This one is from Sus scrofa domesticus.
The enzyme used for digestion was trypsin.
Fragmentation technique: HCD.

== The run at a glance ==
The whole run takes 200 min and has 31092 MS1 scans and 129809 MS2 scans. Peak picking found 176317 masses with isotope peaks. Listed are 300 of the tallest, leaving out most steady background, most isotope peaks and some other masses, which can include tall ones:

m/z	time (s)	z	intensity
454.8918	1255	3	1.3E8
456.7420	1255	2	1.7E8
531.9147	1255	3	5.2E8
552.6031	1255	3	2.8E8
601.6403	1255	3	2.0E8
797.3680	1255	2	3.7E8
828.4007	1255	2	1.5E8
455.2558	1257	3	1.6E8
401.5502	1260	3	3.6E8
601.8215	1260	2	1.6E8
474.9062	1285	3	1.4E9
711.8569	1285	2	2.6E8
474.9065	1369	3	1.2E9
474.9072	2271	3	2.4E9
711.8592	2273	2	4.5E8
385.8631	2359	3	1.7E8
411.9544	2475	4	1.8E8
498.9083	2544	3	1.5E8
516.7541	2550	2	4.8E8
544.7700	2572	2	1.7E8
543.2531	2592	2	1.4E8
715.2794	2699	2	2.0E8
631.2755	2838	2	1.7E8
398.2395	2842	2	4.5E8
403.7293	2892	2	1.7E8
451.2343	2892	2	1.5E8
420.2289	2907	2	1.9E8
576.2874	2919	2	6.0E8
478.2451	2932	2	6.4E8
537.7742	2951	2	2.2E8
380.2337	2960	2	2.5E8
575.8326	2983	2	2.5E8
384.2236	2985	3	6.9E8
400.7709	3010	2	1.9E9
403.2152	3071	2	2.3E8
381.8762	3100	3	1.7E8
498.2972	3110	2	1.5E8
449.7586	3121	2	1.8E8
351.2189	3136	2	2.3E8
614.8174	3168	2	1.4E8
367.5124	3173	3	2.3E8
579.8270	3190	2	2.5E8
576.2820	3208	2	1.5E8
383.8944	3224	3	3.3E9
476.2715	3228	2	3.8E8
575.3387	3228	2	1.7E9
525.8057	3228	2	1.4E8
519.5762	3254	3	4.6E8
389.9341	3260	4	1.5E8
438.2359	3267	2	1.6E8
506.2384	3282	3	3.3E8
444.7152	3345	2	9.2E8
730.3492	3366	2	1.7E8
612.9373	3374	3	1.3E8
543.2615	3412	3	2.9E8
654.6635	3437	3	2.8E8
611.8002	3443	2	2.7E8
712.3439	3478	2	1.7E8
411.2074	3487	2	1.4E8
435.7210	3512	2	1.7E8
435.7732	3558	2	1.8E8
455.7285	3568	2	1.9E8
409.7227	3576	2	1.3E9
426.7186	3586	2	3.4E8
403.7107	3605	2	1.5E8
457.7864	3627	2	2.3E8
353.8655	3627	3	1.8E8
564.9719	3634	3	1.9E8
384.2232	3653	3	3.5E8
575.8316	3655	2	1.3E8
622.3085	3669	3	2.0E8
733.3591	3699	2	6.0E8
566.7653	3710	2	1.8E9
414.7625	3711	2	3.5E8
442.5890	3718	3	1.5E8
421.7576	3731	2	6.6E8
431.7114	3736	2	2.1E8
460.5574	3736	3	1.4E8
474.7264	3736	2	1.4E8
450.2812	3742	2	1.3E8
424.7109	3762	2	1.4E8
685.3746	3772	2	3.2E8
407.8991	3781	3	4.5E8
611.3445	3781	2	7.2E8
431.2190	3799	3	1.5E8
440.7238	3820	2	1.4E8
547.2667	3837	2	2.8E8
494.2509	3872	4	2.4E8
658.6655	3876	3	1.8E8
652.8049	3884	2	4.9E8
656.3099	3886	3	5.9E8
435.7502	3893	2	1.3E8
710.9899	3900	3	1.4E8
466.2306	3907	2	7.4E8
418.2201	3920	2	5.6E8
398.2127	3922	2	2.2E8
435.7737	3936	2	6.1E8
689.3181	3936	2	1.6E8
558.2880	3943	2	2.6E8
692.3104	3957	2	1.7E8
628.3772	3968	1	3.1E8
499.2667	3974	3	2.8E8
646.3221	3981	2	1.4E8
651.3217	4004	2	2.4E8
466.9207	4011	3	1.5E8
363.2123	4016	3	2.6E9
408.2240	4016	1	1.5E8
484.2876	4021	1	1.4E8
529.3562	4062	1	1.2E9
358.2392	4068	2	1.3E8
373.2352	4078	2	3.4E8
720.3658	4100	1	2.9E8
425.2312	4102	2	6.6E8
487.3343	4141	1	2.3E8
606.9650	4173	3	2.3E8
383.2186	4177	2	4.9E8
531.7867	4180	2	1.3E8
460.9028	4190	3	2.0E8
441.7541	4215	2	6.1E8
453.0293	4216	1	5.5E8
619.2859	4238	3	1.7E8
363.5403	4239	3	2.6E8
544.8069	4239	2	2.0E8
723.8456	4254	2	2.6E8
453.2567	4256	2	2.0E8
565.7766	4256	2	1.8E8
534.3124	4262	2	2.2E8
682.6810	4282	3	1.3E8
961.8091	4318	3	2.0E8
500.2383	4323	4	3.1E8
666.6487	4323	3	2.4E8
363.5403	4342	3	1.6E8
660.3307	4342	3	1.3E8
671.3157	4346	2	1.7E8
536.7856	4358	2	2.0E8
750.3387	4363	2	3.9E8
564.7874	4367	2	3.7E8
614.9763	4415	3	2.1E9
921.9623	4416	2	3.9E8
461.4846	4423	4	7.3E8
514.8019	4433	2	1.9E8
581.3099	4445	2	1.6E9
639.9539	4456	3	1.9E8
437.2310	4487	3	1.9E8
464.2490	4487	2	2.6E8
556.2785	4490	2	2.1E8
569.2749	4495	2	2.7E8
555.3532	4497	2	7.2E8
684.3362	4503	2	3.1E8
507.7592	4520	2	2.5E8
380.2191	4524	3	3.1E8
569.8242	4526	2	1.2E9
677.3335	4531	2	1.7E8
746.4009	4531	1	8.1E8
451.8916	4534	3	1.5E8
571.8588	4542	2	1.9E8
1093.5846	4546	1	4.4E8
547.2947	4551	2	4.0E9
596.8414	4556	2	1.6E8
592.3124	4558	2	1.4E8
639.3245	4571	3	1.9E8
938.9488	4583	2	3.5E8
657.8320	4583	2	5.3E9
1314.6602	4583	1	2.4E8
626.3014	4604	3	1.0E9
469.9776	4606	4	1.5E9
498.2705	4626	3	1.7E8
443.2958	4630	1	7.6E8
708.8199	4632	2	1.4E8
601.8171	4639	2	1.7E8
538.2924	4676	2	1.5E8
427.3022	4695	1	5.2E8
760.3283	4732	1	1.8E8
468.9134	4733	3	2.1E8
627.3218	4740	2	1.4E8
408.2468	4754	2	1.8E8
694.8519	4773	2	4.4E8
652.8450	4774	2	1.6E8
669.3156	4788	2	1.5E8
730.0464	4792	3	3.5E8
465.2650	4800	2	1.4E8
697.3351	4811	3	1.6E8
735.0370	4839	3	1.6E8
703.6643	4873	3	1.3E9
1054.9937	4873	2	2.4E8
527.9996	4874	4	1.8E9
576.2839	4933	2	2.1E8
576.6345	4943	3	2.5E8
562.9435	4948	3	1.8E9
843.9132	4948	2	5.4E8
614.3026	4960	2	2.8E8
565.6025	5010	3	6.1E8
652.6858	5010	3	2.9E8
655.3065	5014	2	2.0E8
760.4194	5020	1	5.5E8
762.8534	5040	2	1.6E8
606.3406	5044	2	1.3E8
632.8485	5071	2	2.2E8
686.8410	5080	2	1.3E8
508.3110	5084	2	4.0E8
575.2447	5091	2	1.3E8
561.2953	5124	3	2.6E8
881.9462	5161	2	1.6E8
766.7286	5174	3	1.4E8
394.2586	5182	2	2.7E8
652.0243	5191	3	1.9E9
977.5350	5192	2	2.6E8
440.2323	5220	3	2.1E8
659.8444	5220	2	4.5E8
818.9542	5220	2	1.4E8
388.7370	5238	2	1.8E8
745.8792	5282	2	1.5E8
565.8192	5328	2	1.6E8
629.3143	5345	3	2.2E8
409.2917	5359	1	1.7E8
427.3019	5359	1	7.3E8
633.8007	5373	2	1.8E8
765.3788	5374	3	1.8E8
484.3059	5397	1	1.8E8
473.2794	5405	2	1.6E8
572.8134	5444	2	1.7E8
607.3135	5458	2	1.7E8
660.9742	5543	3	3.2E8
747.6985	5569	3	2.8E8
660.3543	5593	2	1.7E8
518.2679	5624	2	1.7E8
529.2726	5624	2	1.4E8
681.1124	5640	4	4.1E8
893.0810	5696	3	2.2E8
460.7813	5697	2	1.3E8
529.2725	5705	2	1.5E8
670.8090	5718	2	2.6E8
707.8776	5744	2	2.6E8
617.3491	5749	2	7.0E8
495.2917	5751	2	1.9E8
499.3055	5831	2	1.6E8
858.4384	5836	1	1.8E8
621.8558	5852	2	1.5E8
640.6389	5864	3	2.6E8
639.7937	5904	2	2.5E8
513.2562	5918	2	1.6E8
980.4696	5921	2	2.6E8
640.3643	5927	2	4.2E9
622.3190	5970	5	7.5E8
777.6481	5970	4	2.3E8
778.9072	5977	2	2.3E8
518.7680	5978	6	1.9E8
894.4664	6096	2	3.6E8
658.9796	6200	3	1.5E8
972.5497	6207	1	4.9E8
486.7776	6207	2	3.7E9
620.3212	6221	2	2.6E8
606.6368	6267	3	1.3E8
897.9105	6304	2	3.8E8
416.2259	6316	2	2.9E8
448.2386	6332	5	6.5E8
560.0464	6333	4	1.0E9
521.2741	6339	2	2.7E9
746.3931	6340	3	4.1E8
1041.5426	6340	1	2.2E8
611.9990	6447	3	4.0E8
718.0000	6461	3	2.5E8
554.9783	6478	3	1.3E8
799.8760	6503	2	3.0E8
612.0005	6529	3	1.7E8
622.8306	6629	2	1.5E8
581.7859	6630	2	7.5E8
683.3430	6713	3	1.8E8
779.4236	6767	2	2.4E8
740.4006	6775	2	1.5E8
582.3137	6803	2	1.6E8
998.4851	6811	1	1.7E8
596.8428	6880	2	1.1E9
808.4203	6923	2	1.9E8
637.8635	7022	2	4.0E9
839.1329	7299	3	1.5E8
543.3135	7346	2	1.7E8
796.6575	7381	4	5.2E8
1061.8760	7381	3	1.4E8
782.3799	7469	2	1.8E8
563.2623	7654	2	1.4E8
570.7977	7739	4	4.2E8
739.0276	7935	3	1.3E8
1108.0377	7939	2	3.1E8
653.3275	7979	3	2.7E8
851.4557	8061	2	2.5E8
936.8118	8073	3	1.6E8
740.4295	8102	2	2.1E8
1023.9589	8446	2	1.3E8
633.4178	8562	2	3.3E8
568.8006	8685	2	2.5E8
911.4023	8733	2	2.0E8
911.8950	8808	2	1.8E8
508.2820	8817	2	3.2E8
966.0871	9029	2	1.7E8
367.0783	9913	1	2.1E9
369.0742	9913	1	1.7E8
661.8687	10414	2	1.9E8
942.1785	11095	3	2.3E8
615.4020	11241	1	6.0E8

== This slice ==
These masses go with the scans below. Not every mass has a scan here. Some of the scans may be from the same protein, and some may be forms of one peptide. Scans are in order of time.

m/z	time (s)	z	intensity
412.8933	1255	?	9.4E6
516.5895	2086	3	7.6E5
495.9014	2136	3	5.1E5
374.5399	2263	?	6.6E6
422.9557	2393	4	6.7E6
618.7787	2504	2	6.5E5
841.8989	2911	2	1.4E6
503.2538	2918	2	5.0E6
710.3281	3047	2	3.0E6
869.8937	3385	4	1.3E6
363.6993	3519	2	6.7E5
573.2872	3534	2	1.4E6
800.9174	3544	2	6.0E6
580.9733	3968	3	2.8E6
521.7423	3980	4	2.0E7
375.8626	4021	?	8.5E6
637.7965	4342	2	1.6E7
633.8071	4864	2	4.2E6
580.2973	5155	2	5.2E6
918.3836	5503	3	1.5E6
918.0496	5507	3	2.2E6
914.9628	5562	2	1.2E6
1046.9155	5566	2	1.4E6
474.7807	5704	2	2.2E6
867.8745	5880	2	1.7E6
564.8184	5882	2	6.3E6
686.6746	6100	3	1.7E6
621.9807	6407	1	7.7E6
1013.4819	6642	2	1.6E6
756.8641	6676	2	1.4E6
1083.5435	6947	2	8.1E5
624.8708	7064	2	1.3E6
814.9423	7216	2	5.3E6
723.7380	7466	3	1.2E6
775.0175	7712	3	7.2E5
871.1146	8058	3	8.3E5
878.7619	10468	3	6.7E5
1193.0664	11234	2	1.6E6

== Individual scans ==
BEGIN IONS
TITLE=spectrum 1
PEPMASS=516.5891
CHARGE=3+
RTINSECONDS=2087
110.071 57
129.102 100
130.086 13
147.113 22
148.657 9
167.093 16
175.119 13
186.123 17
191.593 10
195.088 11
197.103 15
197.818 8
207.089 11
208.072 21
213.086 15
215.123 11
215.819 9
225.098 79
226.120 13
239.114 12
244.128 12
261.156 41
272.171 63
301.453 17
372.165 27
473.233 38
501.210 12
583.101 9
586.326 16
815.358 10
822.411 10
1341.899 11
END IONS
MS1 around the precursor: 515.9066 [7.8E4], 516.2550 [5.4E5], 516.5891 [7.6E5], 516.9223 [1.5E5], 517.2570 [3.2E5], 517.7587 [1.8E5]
Fragment ions:
| m/z | ion |
|---|---|
| 147.113 | y1+ +K |
| 261.156 | y2+ +N |
| 473.233 | y4+ +PD |
| 586.326 | y5+ +L |
| 225.098 | b2+ +SH |
| 372.165 | b3+ +F |
| 501.210 | b4+ +E |
| 129.102 | y1-H2O+ |
| 130.086 | y1-NH3+ |
| 244.128 | y2-NH3+ |
| 207.089 | b2-H2O+ |
| 197.103 | a2+ |
| 186.123 | internal GK |
| 213.086 | internal PD |
| 110.071 | Imm-H |
Match: SHFETSSGKLPDNK selected as M+1
Reliability: 0.99
Alternatives: none found
Source protein: Leucine--tRNA ligase, cytoplasmic (A0A8D1M3I6)

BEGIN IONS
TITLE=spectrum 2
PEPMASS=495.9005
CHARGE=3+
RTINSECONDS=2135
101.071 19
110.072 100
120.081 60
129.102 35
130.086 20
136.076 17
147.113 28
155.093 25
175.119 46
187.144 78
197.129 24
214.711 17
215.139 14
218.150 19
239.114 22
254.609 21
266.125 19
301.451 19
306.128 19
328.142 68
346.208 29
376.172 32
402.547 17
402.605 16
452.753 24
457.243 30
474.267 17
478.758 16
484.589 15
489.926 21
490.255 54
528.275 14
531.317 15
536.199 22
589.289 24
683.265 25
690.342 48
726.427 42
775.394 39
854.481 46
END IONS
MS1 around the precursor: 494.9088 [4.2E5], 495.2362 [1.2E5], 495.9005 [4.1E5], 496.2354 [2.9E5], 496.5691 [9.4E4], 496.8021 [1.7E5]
Fragment ions:
| m/z | ion |
|---|---|
| 147.113 | y1+ +K |
| 218.150 | y2+ +A |
| 346.208 | y4+ +GA |
| 474.267 | y5+ +Q |
| 589.289 | y6+ +D |
| 690.342 | y7+ +T |
| 239.114 | b2+ +TH |
| 376.172 | b3+ +H |
| 536.199 | b4+ +C(+57.02) |
| 683.265 | b5+ +F |
| 129.102 | y1-H2O+ |
| 130.086 | y1-NH3+ |
| 457.243 | y5-NH3+ |
| 101.071 | Imm-Q |
| 110.072 | Imm-H |
| 120.081 | Imm-F |
Match: THHC(+57.02)FLTDQGAAK
Reliability: 0.99
Alternatives: none found
Source protein: Isoaspartyl peptidase/L-asparaginase (ASRGL1, A0A4X1VGM4)

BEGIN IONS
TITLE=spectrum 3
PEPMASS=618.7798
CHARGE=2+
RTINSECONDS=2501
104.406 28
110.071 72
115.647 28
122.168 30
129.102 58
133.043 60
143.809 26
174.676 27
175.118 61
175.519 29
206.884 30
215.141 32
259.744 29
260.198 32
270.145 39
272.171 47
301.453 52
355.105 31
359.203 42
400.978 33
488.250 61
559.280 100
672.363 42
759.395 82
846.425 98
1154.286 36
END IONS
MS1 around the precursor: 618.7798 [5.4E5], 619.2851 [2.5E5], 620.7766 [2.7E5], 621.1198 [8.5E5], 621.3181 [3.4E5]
Fragment ions:
| m/z | ion |
|---|---|
| 175.118 | y1+ +R |
| 272.171 | y2+ +P |
| 359.203 | y3+ +S |
| 488.250 | y4+ +E |
| 559.280 | y5+ +A |
| 672.363 | y6+ +L |
| 759.395 | y7+ +S |
| 846.425 | y8+ +S |
| 133.043 | Imm-C(cam) |
Match: ETC(+57.02)SSLAESPR
Reliability: 0.99
Alternatives: none found
Source protein: Enhancer of mRNA-decapping protein 4 (EDC4, A0A8D0QA91)

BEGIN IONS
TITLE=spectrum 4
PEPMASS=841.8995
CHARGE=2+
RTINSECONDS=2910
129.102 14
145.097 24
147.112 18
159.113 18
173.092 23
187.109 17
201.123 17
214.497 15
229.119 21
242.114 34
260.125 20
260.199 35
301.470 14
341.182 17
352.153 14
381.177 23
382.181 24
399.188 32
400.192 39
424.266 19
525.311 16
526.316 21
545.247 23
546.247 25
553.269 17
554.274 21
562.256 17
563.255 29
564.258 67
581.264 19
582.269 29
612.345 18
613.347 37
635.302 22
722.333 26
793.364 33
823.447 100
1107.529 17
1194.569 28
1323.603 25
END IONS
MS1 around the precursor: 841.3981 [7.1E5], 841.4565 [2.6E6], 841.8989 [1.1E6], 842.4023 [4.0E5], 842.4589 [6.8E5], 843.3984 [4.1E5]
Fragment ions:
| m/z | ion |
|---|---|
| 147.112 | y1+ +K |
| 564.258 | y5+ |
| 635.302 | y6+ +A |
| 722.333 | y7+ +S |
| 793.364 | y8+ +A |
| 1107.529 | y11+ +SNL |
| 554.274 | y11++ |
| 1194.569 | y12+ +S |
| 1323.603 | y13+ +E |
| 173.092 | b2+ +TA |
| 260.125 | b3+ +S |
| 129.102 | y1-H2O+ |
| 546.247 | y5-H2O+ |
| 242.114 | b3-H2O+ |
| 341.182 | b4-H2O+ |
| 145.097 | a2+ |
Match: TASVESSNLASASNSEK selected as M+1
Reliability: 0.99
Alternatives: none found
Source protein: UBX domain-containing protein 4 (A0A480YUH1)

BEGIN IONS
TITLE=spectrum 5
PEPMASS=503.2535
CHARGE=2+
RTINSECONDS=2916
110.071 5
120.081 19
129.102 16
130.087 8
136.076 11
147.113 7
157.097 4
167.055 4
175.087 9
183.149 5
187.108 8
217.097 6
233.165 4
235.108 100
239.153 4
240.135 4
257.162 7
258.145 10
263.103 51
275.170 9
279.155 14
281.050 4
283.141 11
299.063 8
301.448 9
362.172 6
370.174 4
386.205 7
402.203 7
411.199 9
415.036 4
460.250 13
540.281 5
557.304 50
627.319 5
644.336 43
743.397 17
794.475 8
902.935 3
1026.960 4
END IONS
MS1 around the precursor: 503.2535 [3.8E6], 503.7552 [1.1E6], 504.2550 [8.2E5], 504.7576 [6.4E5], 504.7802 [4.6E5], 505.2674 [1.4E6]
Fragment ions:
| m/z | ion |
|---|---|
| 147.113 | y1+ +K |
| 275.170 | y2+ +Q |
| 460.250 | y4+ +GQ |
| 557.304 | y5+ +P |
| 279.155 | y5++ |
| 644.336 | y6+ +S |
| 743.397 | y7+ +V |
| 263.103 | b2+ +DF |
| 362.172 | b3+ +V |
| 129.102 | y1-H2O+ |
| 130.087 | y1-NH3+ |
| 257.162 | y2-H2O+ |
| 258.145 | y2-NH3+ |
| 386.205 | y3-NH3+ |
| 540.281 | y5-NH3+ |
| 235.108 | a2+ |
| 187.108 | internal VS |
| 283.141 | internal PGQ |
| 370.174 | internal SPGQ |
| 411.199 | internal PGQQ |
| 120.081 | Imm-F |
Match: DFVSPGQQK
Reliability: 0.99
Alternatives: none found
Source protein: Transmembrane protein 109 (TMEM109, A0A8D1B3A9)

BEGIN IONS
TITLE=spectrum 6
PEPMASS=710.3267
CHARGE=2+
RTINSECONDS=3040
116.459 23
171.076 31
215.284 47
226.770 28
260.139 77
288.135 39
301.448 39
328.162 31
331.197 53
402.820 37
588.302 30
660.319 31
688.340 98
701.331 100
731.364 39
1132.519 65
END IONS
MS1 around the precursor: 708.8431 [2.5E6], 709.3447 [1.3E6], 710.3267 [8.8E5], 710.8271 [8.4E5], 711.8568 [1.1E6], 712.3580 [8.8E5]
Fragment ions:
| m/z | ion |
|---|---|
| 331.197 | y3+ +PSK |
| 660.319 | y8+ |
| 731.364 | y9+ +A |
| 1132.519 | y14+ |
| 288.135 | b2+ +TW |
| 260.139 | a2+ |
| 701.331 | prec-H2O++ |
Match: TWGDASAAGGGGTPSK
Reliability: 0.90
Alternatives: none found
Source protein: Protein kinase cAMP-dependent type II regulatory subunit beta (PRKAR2B, A0A286ZNQ7)

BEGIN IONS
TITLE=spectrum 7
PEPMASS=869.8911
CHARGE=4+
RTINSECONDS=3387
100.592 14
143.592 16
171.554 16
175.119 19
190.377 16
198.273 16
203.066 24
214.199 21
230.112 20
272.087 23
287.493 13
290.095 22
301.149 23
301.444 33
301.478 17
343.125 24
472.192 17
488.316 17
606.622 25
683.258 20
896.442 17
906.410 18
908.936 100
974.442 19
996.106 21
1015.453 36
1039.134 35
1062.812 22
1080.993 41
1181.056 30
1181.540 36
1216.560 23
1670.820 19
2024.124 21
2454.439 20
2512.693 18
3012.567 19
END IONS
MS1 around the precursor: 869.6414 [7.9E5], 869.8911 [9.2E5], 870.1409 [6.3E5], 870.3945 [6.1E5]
Fragment ions:
| m/z | ion |
|---|---|
| 175.119 | y1+ +R |
| 488.316 | y4+ +LTV |
| 908.936 | y16++ |
| 1080.993 | y19++ +SQE |
| 1181.056 | y21++ +TV |
| 1216.560 | y22++ +A |
| 996.106 | y28+++ |
| 203.066 | b2+ +SD |
| 290.095 | b3+ +S |
| 272.087 | b3-H2O+ |
| 343.125 | b4-H2O+ |
| 230.112 | internal SAA |
Match: SDSAAGGESSGHATVSQEPSGC(+57.02)SNQRPTEDLTVR selected as M+2
Reliability: 0.90
Alternatives: none found
Source protein: UBX domain-containing protein 4 (A0A480YUH1)

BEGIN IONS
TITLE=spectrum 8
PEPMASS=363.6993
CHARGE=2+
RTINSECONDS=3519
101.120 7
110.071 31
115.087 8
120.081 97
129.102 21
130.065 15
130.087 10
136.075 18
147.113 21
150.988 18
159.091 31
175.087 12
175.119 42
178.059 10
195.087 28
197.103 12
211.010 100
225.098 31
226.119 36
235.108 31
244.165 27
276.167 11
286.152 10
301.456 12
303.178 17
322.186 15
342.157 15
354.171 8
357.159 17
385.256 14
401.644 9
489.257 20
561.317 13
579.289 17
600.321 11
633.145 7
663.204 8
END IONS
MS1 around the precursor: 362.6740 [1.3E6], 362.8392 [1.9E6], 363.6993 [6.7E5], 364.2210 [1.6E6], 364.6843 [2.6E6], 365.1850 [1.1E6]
Fragment ions: none
Match: no reliable match

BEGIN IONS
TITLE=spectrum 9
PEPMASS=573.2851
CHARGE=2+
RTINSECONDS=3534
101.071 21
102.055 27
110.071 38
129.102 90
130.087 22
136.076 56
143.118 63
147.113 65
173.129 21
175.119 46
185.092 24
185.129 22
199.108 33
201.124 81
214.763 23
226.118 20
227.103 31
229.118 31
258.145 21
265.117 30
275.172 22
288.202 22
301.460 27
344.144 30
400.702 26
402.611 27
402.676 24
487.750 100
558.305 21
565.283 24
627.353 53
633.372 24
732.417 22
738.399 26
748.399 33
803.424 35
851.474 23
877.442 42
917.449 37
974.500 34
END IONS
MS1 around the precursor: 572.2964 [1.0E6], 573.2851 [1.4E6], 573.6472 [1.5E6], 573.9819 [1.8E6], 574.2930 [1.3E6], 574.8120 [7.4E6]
Fragment ions:
| m/z | ion |
|---|---|
| 147.113 | y1+ +K |
| 275.172 | y2+ +Q |
| 917.449 | y8+ |
| 229.118 | b2+ +VE |
| 344.144 | b3+ +D |
| 129.102 | y1-H2O+ |
| 130.087 | y1-NH3+ |
| 258.145 | y2-NH3+ |
| 201.124 | a2+ |
| 101.071 | Imm-Q |
| 102.055 | Imm-E |
Match: VEDVEALDQK
Reliability: 0.90
Alternatives: none found
Source protein: Alpha-1,4 glucan phosphorylase (A0A8D1LWN5)

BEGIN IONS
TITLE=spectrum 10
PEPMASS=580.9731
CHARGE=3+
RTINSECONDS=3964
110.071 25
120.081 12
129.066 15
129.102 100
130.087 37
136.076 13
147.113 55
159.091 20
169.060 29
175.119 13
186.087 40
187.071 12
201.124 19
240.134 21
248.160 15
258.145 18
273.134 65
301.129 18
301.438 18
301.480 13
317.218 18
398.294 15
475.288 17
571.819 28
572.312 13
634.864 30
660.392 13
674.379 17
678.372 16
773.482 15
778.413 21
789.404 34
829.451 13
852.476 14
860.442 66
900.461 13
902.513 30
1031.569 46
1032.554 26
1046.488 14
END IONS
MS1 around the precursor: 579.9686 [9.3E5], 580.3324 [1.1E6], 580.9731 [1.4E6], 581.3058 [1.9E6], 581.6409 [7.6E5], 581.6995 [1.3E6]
Fragment ions:
| m/z | ion |
|---|---|
| 147.113 | y1+ +K |
| 248.160 | y2+ +T |
| 634.864 | y11++ |
| 678.372 | y12++ +S |
| 778.413 | y14++ +AE |
| 186.087 | b2+ +GQ |
| 129.102 | y1-H2O+ |
| 130.087 | y1-NH3+ |
| 169.060 | b2-NH3+ |
| 789.404 | b15-NH3++ |
Match: GQAESPLGIRPQQMTK
Reliability: 0.90
Alternatives: none found
Source protein: Leucine--tRNA ligase, cytoplasmic (A0A8D1M3I6)
Apparently also in the isolation window: KEELTLEGIK (2+), giving b2+ 258.145, y3+ 317.218, y6+ 660.392, b8+ 900.461, y8+ 902.513

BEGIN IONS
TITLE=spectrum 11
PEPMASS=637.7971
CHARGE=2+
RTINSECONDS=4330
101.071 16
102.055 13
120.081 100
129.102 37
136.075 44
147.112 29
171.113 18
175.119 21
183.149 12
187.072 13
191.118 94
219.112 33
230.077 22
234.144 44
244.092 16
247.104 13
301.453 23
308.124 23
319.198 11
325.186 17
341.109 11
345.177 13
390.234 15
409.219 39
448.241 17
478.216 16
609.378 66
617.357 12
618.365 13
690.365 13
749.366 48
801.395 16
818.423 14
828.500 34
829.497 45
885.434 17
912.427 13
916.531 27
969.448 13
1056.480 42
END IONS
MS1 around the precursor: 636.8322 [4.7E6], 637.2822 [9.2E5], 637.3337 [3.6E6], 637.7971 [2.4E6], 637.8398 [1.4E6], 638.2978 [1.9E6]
Fragment ions:
| m/z | ion |
|---|---|
| 147.112 | y1+ +K |
| 234.144 | y2+ +S |
| 478.216 | y4+ +DE |
| 749.366 | y7+ +LGT |
| 969.448 | y9+ +GY |
| 1056.480 | y10+ +S |
| 219.112 | b2+ +AF |
| 129.102 | y1-H2O+ |
| 345.177 | y3-H2O+ |
| 191.118 | a2+ |
| 171.113 | internal LG |
| 308.124 | internal SGY |
| 102.055 | Imm-E |
| 120.081 | Imm-F |
| 136.075 | Imm-Y |
Match: AFSGYLGTDESK
Reliability: 0.99
Alternatives: none found
Source protein: S-formylglutathione hydrolase (ESD, Q9GJT2)

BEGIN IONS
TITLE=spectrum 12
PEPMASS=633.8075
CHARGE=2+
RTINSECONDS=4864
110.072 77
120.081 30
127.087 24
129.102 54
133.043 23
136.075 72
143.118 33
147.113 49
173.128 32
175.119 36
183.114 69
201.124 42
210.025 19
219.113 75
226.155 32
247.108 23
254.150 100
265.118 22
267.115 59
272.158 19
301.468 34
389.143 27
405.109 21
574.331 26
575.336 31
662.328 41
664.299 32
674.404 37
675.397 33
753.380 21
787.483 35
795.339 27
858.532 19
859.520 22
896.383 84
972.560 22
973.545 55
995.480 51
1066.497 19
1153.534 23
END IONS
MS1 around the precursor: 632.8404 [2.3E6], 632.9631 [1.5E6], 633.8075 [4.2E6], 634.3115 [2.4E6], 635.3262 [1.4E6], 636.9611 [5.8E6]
Fragment ions:
| m/z | ion |
|---|---|
| 147.113 | y1+ +K |
| 664.299 | y5+ |
| 795.339 | y6+ +M |
| 896.383 | y7+ +T |
| 1066.497 | y9+ +AV |
| 1153.534 | y10+ +S |
| 201.124 | b2+ +LS |
| 272.158 | b3+ +A |
| 129.102 | y1-H2O+ |
| 183.114 | b2-H2O+ |
| 254.150 | b3-H2O+ |
| 173.128 | a2+ |
| 405.109 | internal C(+57.02)DE |
| 133.043 | Imm-C(cam) |
Match: LSAVTMC(+57.02)DELK
Reliability: 0.99
Alternatives: none found
Source protein: Leucine--tRNA ligase, cytoplasmic (A0A8D1M3I6)

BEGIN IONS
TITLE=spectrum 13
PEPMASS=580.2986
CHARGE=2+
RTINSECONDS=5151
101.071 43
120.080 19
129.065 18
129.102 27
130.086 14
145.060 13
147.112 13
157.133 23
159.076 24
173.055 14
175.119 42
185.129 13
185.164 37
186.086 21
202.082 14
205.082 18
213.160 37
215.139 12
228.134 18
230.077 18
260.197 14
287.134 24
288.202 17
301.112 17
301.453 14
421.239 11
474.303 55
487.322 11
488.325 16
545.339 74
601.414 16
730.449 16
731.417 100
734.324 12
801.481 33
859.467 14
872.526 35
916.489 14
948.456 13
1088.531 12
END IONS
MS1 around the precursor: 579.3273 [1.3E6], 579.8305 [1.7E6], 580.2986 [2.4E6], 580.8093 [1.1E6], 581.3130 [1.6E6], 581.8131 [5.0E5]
Fragment ions:
| m/z | ion |
|---|---|
| 175.119 | y1+ +R |
| 288.202 | y2+ +I |
| 474.303 | y4+ +SV |
| 859.467 | y7+ +NRD |
| 186.086 | b2+ +QG |
| 301.112 | b3+ +D |
| 421.239 | y7-H2O++ |
| 101.071 | a1+ |
Match: QGDNRDSVIR
Reliability: 0.90
Alternatives: none found
Source protein: Leucine--tRNA ligase, cytoplasmic (A0A8D1M3I6)

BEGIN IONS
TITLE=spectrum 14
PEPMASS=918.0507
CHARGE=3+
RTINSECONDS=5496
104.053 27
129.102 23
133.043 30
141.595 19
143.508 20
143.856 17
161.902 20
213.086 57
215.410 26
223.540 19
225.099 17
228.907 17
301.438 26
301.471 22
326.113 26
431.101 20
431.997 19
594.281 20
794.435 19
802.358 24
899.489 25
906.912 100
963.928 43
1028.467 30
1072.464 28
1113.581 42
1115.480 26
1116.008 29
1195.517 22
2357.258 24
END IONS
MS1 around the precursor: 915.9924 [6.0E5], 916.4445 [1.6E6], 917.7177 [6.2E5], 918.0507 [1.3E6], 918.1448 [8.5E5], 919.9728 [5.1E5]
Fragment ions:
| m/z | ion |
|---|---|
| 906.912 | y15++ |
| 963.928 | y16++ +N |
| 1028.467 | y17++ +E |
| 1115.480 | y19++ +SS |
| 1195.517 | y20++ +C(+57.02) |
| 129.102 | y1-H2O+ |
| 213.086 | b2-H2O+ |
| 104.053 | Imm-M |
| 133.043 | Imm-C(cam) |
Match: ETMC(+57.02)SSENPIMSQC(+57.02)FDRSELSDK selected as M+1
Reliability: 0.60
Alternatives: something else (prob. 0.40)
Source protein: Unconventional myosin-Ic (MYO1C, A0A8D0UZV8), if the peptide is right

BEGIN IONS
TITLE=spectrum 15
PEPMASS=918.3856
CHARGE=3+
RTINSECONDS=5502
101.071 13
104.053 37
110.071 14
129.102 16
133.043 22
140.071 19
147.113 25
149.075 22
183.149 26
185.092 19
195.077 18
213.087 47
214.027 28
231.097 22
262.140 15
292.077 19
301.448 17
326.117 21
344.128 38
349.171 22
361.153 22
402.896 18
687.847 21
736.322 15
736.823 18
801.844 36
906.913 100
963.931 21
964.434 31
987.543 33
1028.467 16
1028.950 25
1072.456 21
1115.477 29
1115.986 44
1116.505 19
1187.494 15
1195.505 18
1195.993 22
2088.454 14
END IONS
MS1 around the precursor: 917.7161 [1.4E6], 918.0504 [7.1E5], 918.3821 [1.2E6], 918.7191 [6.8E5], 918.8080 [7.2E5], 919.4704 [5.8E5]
Fragment ions:
| m/z | ion |
|---|---|
| 147.113 | y1+ +K |
| 262.140 | y2+ +D |
| 349.171 | y3+ +S |
| 736.322 | y12++ |
| 801.844 | y13++ +M |
| 906.913 | y15++ +PI |
| 964.434 | y16++ +N(+0.98) |
| 1028.950 | y17++ +E |
| 1072.456 | y18++ +S |
| 1115.986 | y19++ +S |
| 1195.993 | y20++ +C(+57.02) |
| 231.097 | b2+ +ET |
| 129.102 | y1-H2O+ |
| 1187.494 | y20-NH3++ |
| 213.087 | b2-H2O+ |
| 344.128 | b3-H2O+ |
| 292.077 | internal MC(+57.02) |
| 101.071 | Imm-Q |
| 104.053 | Imm-M |
| 133.043 | Imm-C(cam) |
| 736.823 | y12++ M+1 |
Match: ETMC(+57.02)SSEN(+0.98)PIMSQC(+57.02)FDRSELSDK selected as M+1
Reliability: 0.55
Alternatives: ETMC(+57.02)SSENPIMSQC(+57.02)FDRSELSDK selected as M+2 (prob. 0.35)
A deamidated peptide is hard to tell from a heavier isotope of the unmodified one.
Source protein: Unconventional myosin-Ic (MYO1C, A0A8D0UZV8)

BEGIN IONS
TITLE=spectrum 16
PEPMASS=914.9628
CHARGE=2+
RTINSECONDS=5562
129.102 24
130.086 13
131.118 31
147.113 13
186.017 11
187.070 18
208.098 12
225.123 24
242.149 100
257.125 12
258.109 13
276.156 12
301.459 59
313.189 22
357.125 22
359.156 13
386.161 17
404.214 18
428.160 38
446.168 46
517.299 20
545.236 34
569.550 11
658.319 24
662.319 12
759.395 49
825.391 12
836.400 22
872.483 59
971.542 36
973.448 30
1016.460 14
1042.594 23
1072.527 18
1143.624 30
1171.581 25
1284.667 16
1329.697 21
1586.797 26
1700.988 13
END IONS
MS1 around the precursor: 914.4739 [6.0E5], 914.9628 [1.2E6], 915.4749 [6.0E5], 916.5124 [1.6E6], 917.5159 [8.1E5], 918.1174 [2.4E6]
Fragment ions:
| m/z | ion |
|---|---|
| 147.113 | y1+ +K |
| 973.448 | y10+ |
| 1072.527 | y11+ +V |
| 1171.581 | y12+ +V |
| 1284.667 | y13+ +I |
| 446.168 | b4+ |
| 545.236 | b5+ +V |
| 658.319 | b6+ +I |
| 129.102 | y1-H2O+ |
| 130.086 | y1-NH3+ |
| 357.125 | b3-H2O+ |
| 428.160 | b4-H2O+ |
Match: (+42.01)-MNSAVIVVHGGGASC(+57.02)ISK
Reliability: 0.90
Alternatives: none found
Source protein: Isoaspartyl peptidase/L-asparaginase (ASRGL1, A0A4X1VGM4)
Apparently also in the isolation window: IQAGEGETAVLNQLQEK (2+), giving b2+ 242.149, y2+ 276.156, y3+ 404.214, y4+ 517.299, y6+ 759.395, y7+ 872.483, y8+ 971.542, y12+ 1329.697, y15+ 1586.797

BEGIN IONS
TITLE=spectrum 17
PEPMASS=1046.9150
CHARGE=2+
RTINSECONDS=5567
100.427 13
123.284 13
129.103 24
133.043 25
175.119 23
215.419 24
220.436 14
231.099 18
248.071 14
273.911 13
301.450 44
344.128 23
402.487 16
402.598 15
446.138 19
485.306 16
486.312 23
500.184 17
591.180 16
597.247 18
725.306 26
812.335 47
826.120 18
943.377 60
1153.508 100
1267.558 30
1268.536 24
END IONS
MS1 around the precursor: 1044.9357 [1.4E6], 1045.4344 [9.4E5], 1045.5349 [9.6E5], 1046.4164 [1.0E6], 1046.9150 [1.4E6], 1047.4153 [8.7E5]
Fragment ions:
| m/z | ion |
|---|---|
| 175.119 | y1+ +R |
| 597.247 | y4+ +C(+57.02)FD |
| 725.306 | y5+ +Q |
| 812.335 | y6+ +S |
| 943.377 | y7+ +M |
| 1153.508 | y9+ +PI |
| 1267.558 | y10+ +N |
| 231.099 | b2+ +ET |
| 344.128 | b3-H2O+ |
| 248.071 | internal C(+57.02)S |
| 133.043 | Imm-C(cam) |
Match: ETMC(+57.02)SSENPIMSQC(+57.02)FDR selected as M+1
Reliability: 0.98
Alternatives: none found
Source protein: Unconventional myosin-Ic (MYO1C, A0A8D0UZV8)

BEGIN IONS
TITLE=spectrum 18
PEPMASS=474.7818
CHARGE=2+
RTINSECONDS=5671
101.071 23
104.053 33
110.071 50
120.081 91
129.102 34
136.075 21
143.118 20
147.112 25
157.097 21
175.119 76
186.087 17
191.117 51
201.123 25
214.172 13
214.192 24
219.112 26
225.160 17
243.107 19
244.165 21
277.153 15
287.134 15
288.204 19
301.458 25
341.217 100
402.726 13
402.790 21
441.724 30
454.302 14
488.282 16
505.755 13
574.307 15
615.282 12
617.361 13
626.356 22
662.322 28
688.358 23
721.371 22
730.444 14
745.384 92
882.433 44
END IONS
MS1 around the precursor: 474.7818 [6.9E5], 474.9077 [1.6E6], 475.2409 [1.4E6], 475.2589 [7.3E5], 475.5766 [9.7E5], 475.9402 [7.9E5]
Fragment ions:
| m/z | ion |
|---|---|
| 147.112 | y1+ +K |
| 244.165 | y2+ +P |
| 341.217 | y3+ +P |
| 454.302 | y4+ +L |
| 617.361 | y5+ +Y |
| 730.444 | y6+ +I |
| 219.112 | b2+ +FA |
| 129.102 | y1-H2O+ |
| 191.117 | a2+ |
| 120.081 | Imm-F |
| 136.075 | Imm-Y |
Match: FAIYLPPK
Reliability: 0.99
Alternatives: none found
Source protein: S-formylglutathione hydrolase (ESD, Q9GJT2)

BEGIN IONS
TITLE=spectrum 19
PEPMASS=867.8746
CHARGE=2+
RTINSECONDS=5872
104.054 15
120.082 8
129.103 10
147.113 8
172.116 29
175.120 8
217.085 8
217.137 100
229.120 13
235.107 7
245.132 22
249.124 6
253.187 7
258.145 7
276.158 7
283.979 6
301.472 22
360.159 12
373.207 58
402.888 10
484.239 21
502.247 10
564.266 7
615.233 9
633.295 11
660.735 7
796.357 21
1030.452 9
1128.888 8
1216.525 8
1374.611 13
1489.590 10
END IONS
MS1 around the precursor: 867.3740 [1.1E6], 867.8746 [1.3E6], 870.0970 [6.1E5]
Fragment ions:
| m/z | ion |
|---|---|
| 147.113 | y1+ +K |
| 276.158 | y2+ +E |
| 373.207 | y3+ +P |
| 502.247 | y4+ +E |
| 633.295 | y5+ +M |
| 796.357 | y6+ +Y |
| 1030.452 | y8+ +YA |
| 1216.525 | y10+ +DA |
| 1374.611 | y12+ +TG |
| 1489.590 | y13+ +D |
| 245.132 | b2+ +MI |
| 360.159 | b3+ +D |
| 129.103 | y1-H2O+ |
| 258.145 | y2-H2O+ |
| 484.239 | y4-H2O+ |
| 615.233 | b6-H2O+ |
| 217.137 | a2+ |
| 229.120 | internal ID |
| 235.107 | internal AY |
| 104.054 | Imm-M |
Match: MIDTGDAYAYMEPEK selected as M+1
Reliability: 0.99
Alternatives: none found
Source protein: Leucine--tRNA ligase, cytoplasmic (A0A8D1M3I6)

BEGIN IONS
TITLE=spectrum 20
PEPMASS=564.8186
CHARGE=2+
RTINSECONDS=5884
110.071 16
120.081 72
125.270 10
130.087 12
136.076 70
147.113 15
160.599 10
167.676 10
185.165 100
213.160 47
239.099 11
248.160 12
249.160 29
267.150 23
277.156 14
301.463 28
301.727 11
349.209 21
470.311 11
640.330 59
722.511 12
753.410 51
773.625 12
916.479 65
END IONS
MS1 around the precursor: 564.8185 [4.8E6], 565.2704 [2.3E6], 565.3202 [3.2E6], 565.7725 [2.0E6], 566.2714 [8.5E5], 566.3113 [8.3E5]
Fragment ions:
| m/z | ion |
|---|---|
| 147.113 | y1+ +K |
| 248.160 | y2+ +T |
| 349.209 | y3+ +T |
| 277.156 | y5++ +GF |
| 640.330 | y6+ +S |
| 753.410 | y7+ +L |
| 916.479 | y8+ +Y |
| 213.160 | b2+ +VL |
| 130.087 | y1-NH3+ |
| 185.165 | a2+ |
| 120.081 | Imm-F |
| 136.076 | Imm-Y |
Match: VLYLSGFTTK
Reliability: 0.99
Alternatives: none found
Source protein: Thy-1 membrane glycoprotein (THY1, A0A287B2P9)

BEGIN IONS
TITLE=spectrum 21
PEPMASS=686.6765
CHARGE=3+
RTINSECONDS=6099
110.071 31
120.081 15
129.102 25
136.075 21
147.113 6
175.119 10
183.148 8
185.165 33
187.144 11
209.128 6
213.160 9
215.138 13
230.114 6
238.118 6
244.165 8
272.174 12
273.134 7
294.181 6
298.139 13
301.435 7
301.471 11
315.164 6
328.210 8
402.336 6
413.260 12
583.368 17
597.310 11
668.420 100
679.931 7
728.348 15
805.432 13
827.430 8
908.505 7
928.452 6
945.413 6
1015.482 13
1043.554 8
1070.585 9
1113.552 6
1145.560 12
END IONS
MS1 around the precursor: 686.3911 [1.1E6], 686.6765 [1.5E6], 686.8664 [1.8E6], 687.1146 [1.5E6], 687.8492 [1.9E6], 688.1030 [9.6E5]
Fragment ions:
| m/z | ion |
|---|---|
| 175.119 | y1+ +R |
| 597.310 | y5+ |
| 728.348 | y6+ +M |
| 827.430 | y7+ +V |
| 928.452 | y8+ +T |
| 1015.482 | y9+ +S |
| 110.071 | Imm-H |
Match: LC(+57.02)TQLEGLQSTVMGHVER
Reliability: 0.90
Alternatives: none found
Source protein: Enhancer of mRNA-decapping protein 4 (EDC4, A0A8D0QA91)

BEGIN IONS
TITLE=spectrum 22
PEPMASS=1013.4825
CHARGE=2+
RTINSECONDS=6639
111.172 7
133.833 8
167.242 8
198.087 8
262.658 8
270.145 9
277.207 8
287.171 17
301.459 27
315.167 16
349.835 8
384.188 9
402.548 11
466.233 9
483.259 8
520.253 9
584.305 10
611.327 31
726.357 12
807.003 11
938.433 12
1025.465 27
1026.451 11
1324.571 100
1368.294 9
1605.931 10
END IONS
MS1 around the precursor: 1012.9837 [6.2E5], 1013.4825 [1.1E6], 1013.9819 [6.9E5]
Fragment ions:
| m/z | ion |
|---|---|
| 611.327 | y5+ |
| 726.357 | y6+ +D |
| 938.433 | y8+ +PD |
| 1025.465 | y9+ +S |
| 1324.571 | y12+ +PSD |
| 315.167 | b4+ |
| 198.087 | b3-H2O+ |
| 584.305 | b7-H2O+ |
| 287.171 | a4+ |
Match: GTGVVTSVPSDSPDDFAAFR selected as M+1
Reliability: 0.90
Alternatives: none found
Source protein: Leucine--tRNA ligase, cytoplasmic (A0A8D1M3I6)

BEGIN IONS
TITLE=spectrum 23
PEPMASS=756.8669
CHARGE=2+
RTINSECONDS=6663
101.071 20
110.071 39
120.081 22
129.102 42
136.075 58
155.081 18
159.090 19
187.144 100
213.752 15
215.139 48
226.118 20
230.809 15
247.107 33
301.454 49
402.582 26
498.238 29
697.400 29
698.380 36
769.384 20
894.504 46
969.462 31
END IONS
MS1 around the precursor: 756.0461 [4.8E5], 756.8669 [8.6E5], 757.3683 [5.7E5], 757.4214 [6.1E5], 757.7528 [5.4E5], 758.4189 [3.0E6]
Fragment ions:
| m/z | ion |
|---|---|
| 498.238 | y4+ |
| 769.384 | y7+ +ASL |
| 969.462 | y9+ +AE |
| 215.139 | b2+ +TL |
| 129.102 | y1-H2O+ |
| 187.144 | a2+ |
| 136.075 | Imm-Y |
Match: TLEEAAEASLGYMK
Reliability: 0.90
Alternatives: none found
Source protein: Isoaspartyl peptidase/L-asparaginase (ASRGL1, A0A4X1VGM4)

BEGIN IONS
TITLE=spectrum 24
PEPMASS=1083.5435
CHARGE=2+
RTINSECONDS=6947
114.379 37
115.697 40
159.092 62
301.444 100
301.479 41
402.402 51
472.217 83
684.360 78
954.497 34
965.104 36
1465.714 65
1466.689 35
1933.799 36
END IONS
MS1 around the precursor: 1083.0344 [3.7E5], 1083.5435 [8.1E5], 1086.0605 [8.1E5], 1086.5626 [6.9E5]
Fragment ions:
| m/z | ion |
|---|---|
| 684.360 | y6+ |
| 954.497 | y9+ +AQA |
| 1465.714 | y14+ |
| 472.217 | b4+ |
| 159.092 | Imm-W |
Match: DIWGVEPSAQQAQAPSLPRD selected as M+1
Reliability: 0.60
Alternatives: something else (prob. 0.40)
Source protein: Alpha-1,4 glucan phosphorylase (A0A8D1LWN5), if the peptide is right

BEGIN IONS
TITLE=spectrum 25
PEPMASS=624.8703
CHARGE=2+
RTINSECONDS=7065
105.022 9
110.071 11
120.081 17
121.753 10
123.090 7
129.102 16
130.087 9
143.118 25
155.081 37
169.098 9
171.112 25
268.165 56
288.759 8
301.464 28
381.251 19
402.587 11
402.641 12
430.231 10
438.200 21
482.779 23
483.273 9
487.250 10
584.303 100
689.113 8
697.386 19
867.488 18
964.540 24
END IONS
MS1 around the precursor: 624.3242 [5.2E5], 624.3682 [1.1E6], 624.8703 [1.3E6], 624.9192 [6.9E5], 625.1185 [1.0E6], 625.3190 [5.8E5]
Fragment ions:
| m/z | ion |
|---|---|
| 430.231 | y4+ |
| 487.250 | y5+ +G |
| 584.303 | y6+ +P |
| 697.386 | y7+ +L |
| 867.488 | y9+ +GL |
| 964.540 | y10+ +P |
| 482.779 | y10++ |
| 171.112 | b2+ +GL |
| 381.251 | b4+ +LP |
| 129.102 | y1-H2O+ |
| 130.087 | y1-NH3+ |
| 143.118 | a2+ |
| 155.081 | internal PG |
| 169.098 | internal PA |
| 268.165 | internal LPG |
| 438.200 | internal PGPAD |
Match: GLLPGLLPGPADK selected as M+1
Reliability: 0.99
Alternatives: none found
Source protein: Enhancer of mRNA-decapping protein 4 (EDC4, A0A8D0QA91)

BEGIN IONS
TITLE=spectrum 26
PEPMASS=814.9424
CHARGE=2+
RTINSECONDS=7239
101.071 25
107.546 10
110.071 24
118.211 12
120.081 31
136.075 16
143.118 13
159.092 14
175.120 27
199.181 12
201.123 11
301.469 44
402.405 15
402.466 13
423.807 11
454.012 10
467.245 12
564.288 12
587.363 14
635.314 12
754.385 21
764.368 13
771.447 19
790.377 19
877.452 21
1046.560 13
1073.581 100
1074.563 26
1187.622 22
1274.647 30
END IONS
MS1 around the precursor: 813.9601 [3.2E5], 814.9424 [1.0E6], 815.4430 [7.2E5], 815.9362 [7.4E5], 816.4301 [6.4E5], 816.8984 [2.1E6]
Fragment ions:
| m/z | ion |
|---|---|
| 175.120 | y1+ +R |
| 564.288 | y5+ |
| 764.368 | y7+ +EA |
| 877.452 | y8+ +L |
| 1073.581 | y10+ +PV |
| 1187.622 | y11+ +N |
| 1274.647 | y12+ +S |
| 199.181 | a2+ |
| 101.071 | Imm-Q |
| 120.081 | Imm-F |
Match: LLQSNPVLEAFGNAR
Reliability: 0.99
Alternatives: none found
Source protein: Unconventional myosin-Ic (MYO1C, A0A8D0UZV8)

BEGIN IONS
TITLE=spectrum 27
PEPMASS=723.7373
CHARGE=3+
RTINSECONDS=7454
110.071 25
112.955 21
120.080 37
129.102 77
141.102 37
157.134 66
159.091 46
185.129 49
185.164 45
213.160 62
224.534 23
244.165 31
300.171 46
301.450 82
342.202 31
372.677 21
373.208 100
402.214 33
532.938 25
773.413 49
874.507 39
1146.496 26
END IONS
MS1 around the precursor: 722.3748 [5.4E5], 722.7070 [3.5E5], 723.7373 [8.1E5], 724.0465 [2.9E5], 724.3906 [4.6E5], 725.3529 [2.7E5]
Fragment ions:
| m/z | ion |
|---|---|
| 244.165 | y2+ +PK |
| 402.214 | y7++ |
| 773.413 | y14++ |
| 213.160 | b2+ +IV |
| 342.202 | b3+ +E |
| 129.102 | y1-H2O+ |
| 185.164 | a2+ |
| 120.080 | Imm-F |
Match: IVELPAPANFLSLSNETKPK selected as M+1
Reliability: 0.90
Alternatives: none found
Source protein: Enhancer of mRNA-decapping protein 4 (EDC4, A0A8D0QA91)

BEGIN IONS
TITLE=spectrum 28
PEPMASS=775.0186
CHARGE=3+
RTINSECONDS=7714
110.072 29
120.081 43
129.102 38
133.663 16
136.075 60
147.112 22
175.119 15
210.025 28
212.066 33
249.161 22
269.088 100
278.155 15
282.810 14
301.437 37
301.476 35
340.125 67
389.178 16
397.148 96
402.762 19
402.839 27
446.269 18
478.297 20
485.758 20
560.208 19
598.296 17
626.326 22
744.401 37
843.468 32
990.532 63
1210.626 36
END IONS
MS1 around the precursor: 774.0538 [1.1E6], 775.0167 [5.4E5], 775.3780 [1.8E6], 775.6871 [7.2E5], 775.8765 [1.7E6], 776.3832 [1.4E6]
Fragment ions: none
Match: not identified

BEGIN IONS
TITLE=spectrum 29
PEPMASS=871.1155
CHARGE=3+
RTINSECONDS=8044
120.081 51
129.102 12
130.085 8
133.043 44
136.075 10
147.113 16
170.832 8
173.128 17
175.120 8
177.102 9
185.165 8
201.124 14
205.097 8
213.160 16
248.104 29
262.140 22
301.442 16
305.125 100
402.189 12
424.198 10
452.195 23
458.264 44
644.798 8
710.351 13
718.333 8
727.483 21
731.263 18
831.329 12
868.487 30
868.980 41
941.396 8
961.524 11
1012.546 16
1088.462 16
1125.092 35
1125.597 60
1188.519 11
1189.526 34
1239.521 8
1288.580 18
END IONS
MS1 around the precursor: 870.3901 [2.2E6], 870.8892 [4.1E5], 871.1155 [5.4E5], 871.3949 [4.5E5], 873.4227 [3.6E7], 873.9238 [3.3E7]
Fragment ions:
| m/z | ion |
|---|---|
| 175.120 | y1+ +R |
| 727.483 | y7+ |
| 868.487 | y16++ |
| 961.524 | y17++ +W |
| 1125.092 | y20++ +PET |
| 201.124 | b2+ +SL |
| 173.128 | a2+ |
| 133.043 | Imm-C(cam) |
| 1125.597 | y20++ M+1 |
Match: SLC(+57.02)PETWPTWAGRPQDGVAVLIR selected as M+2
Reliability: 0.85
Alternatives: something else (prob. 0.15)
Source protein: Unconventional myosin-Ic (MYO1C, A0A8D0UZV8)

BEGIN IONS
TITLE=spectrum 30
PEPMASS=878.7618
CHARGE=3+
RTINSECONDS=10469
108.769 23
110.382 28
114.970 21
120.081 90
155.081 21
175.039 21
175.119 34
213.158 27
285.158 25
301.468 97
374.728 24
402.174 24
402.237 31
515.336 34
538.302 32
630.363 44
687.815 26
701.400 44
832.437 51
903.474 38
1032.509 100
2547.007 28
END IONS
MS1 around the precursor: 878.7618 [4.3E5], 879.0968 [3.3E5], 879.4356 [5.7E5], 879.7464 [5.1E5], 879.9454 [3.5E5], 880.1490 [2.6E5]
Fragment ions:
| m/z | ion |
|---|---|
| 175.119 | y1+ +R |
| 515.336 | y5+ |
| 630.363 | y6+ +D |
| 701.400 | y7+ +A |
| 832.437 | y8+ +M |
| 903.474 | y9+ +A |
| 1032.509 | y10+ +E |
| 120.081 | Imm-F |
Match: LALADAGDTVEDANFVEAMADAGVLR
Reliability: 0.90
Alternatives: none found
Source protein: Leucine--tRNA ligase, cytoplasmic (A0A8D1M3I6)

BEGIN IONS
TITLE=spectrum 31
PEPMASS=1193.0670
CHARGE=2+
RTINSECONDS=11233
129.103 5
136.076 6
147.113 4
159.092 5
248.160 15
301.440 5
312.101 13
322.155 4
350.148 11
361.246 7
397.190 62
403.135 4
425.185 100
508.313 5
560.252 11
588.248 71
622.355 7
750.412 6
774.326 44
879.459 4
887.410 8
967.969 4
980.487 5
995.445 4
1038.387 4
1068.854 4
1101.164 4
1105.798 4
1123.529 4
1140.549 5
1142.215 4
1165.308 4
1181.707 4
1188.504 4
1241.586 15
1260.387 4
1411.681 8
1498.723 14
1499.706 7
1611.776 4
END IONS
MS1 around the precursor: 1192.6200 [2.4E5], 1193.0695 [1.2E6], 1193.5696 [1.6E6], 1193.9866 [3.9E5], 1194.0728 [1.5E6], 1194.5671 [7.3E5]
Fragment ions:
| m/z | ion |
|---|---|
| 147.113 | y1+ +K |
| 248.160 | y2+ +T |
| 361.246 | y3+ +I |
| 508.313 | y4+ +F |
| 622.355 | y5+ +N |
| 750.412 | y6+ +Q |
| 879.459 | y7+ +E |
| 1140.549 | y9+ +C(+57.02)T |
| 1241.586 | y10+ +T |
| 1411.681 | y12+ +GL |
| 1498.723 | y13+ +S |
| 312.101 | b3+ +C(+39.99)PA |
| 425.185 | b4+ +L |
| 588.248 | b5+ +Y |
| 774.326 | b6+ +W |
| 887.410 | b7+ +L |
| 129.103 | y1-H2O+ |
| 397.190 | a4+ |
| 560.252 | a5+ |
| 322.155 | internal YW-CO |
| 350.148 | internal YW |
| 136.076 | Imm-Y |
| 159.092 | Imm-W |
Match: C(+39.99)PALYWLSGLTC(+57.02)TEQNFITK
Reliability: 0.70
Alternatives: something else (prob. 0.30)
Source protein: S-formylglutathione hydrolase (ESD, Q9GJT2), if the peptide is right

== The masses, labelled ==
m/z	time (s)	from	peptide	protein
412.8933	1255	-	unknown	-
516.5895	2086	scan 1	SHFETSSGKLPDNK selected as M+1	Leucine--tRNA ligase, cytoplasmic (A0A8D1M3I6)
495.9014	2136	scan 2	THHC(+57.02)FLTDQGAAK	ASRGL1
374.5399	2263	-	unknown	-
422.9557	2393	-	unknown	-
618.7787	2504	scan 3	ETC(+57.02)SSLAESPR	EDC4
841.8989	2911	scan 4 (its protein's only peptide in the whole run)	TASVESSNLASASNSEK selected as M+1	UBX domain-containing protein 4 (A0A480YUH1) (rests on one peptide)
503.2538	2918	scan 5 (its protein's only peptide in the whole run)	DFVSPGQQK	TMEM109 (rests on one peptide)
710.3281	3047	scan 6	TWGDASAAGGGGTPSK	PRKAR2B
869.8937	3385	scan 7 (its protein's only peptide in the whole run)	SDSAAGGESSGHATVSQEPSGC(+57.02)SNQRPTEDLTVR selected as M+2	UBX domain-containing protein 4 (A0A480YUH1) (rests on one peptide)
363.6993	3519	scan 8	unknown	-
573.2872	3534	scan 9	VEDVEALDQK	Alpha-1,4 glucan phosphorylase (A0A8D1LWN5)
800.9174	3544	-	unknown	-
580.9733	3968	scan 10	GQAESPLGIRPQQMTK	Leucine--tRNA ligase, cytoplasmic (A0A8D1M3I6)
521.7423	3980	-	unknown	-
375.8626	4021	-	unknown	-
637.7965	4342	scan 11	AFSGYLGTDESK	ESD
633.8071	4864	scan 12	LSAVTMC(+57.02)DELK	Leucine--tRNA ligase, cytoplasmic (A0A8D1M3I6)
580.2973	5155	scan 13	QGDNRDSVIR	Leucine--tRNA ligase, cytoplasmic (A0A8D1M3I6)
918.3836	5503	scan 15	ETMC(+57.02)SSEN(+0.98)PIMSQC(+57.02)FDRSELSDK selected as M+1 (uncertain)	MYO1C
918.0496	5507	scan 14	ETMC(+57.02)SSENPIMSQC(+57.02)FDRSELSDK selected as M+1 (uncertain)	MYO1C, if the peptide is right
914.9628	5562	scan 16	(+42.01)-MNSAVIVVHGGGASC(+57.02)ISK	ASRGL1
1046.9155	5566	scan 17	ETMC(+57.02)SSENPIMSQC(+57.02)FDR selected as M+1	MYO1C
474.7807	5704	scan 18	FAIYLPPK	ESD
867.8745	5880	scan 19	MIDTGDAYAYMEPEK selected as M+1	Leucine--tRNA ligase, cytoplasmic (A0A8D1M3I6)
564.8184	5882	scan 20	VLYLSGFTTK	THY1
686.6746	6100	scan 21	LC(+57.02)TQLEGLQSTVMGHVER	EDC4
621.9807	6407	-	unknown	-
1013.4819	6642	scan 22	GTGVVTSVPSDSPDDFAAFR selected as M+1	Leucine--tRNA ligase, cytoplasmic (A0A8D1M3I6)
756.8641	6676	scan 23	TLEEAAEASLGYMK	ASRGL1
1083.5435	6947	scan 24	DIWGVEPSAQQAQAPSLPRD selected as M+1 (uncertain)	Alpha-1,4 glucan phosphorylase (A0A8D1LWN5), if the peptide is right
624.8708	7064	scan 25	GLLPGLLPGPADK selected as M+1	EDC4
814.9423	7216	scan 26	LLQSNPVLEAFGNAR	MYO1C
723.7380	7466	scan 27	IVELPAPANFLSLSNETKPK selected as M+1	EDC4
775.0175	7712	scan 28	unknown	-
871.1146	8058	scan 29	SLC(+57.02)PETWPTWAGRPQDGVAVLIR selected as M+2	MYO1C
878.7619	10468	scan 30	LALADAGDTVEDANFVEAMADAGVLR	Leucine--tRNA ligase, cytoplasmic (A0A8D1M3I6)
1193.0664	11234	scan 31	C(+39.99)PALYWLSGLTC(+57.02)TEQNFITK (uncertain)	ESD, if the peptide is right

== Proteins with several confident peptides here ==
- Scans 1, 10, 12, 13, 19, 22 and 30: 7 peptides of Leucine--tRNA ligase, cytoplasmic (A0A8D1M3I6). These scans cover residues 424-443, 479-489, 537-551, 656-671, 780-805, 996-1009 and 1128-1137 of its 1215 residues.
- Scans 2, 16 and 23: 3 peptides of Isoaspartyl peptidase/L-asparaginase (ASRGL1, A0A4X1VGM4). These scans cover residues 1-18, 113-125 and 256-269 of its 321 residues.
- Scans 3, 21, 25 and 27: 4 peptides of Enhancer of mRNA-decapping protein 4 (EDC4, A0A8D0QA91). These scans cover residues 573-592, 680-692, 837-847 and 976-993 of its 1438 residues.
- Scans 4 and 7: 2 peptides of UBX domain-containing protein 4 (A0A480YUH1). These scans cover residues 255-288 and 535-551 of its 597 residues.
- Scans 11 and 18: 2 peptides of S-formylglutathione hydrolase (ESD, Q9GJT2). These scans cover residues 32-39 and 187-198 of its 282 residues. Scan 31 may belong here too.
- Scans 15, 17, 26 and 29: 4 peptides of Unconventional myosin-Ic (MYO1C, A0A8D0UZV8). These scans cover residues 174-188, 572-594 and 677-699 of its 1067 residues. Scan 14 may belong here too.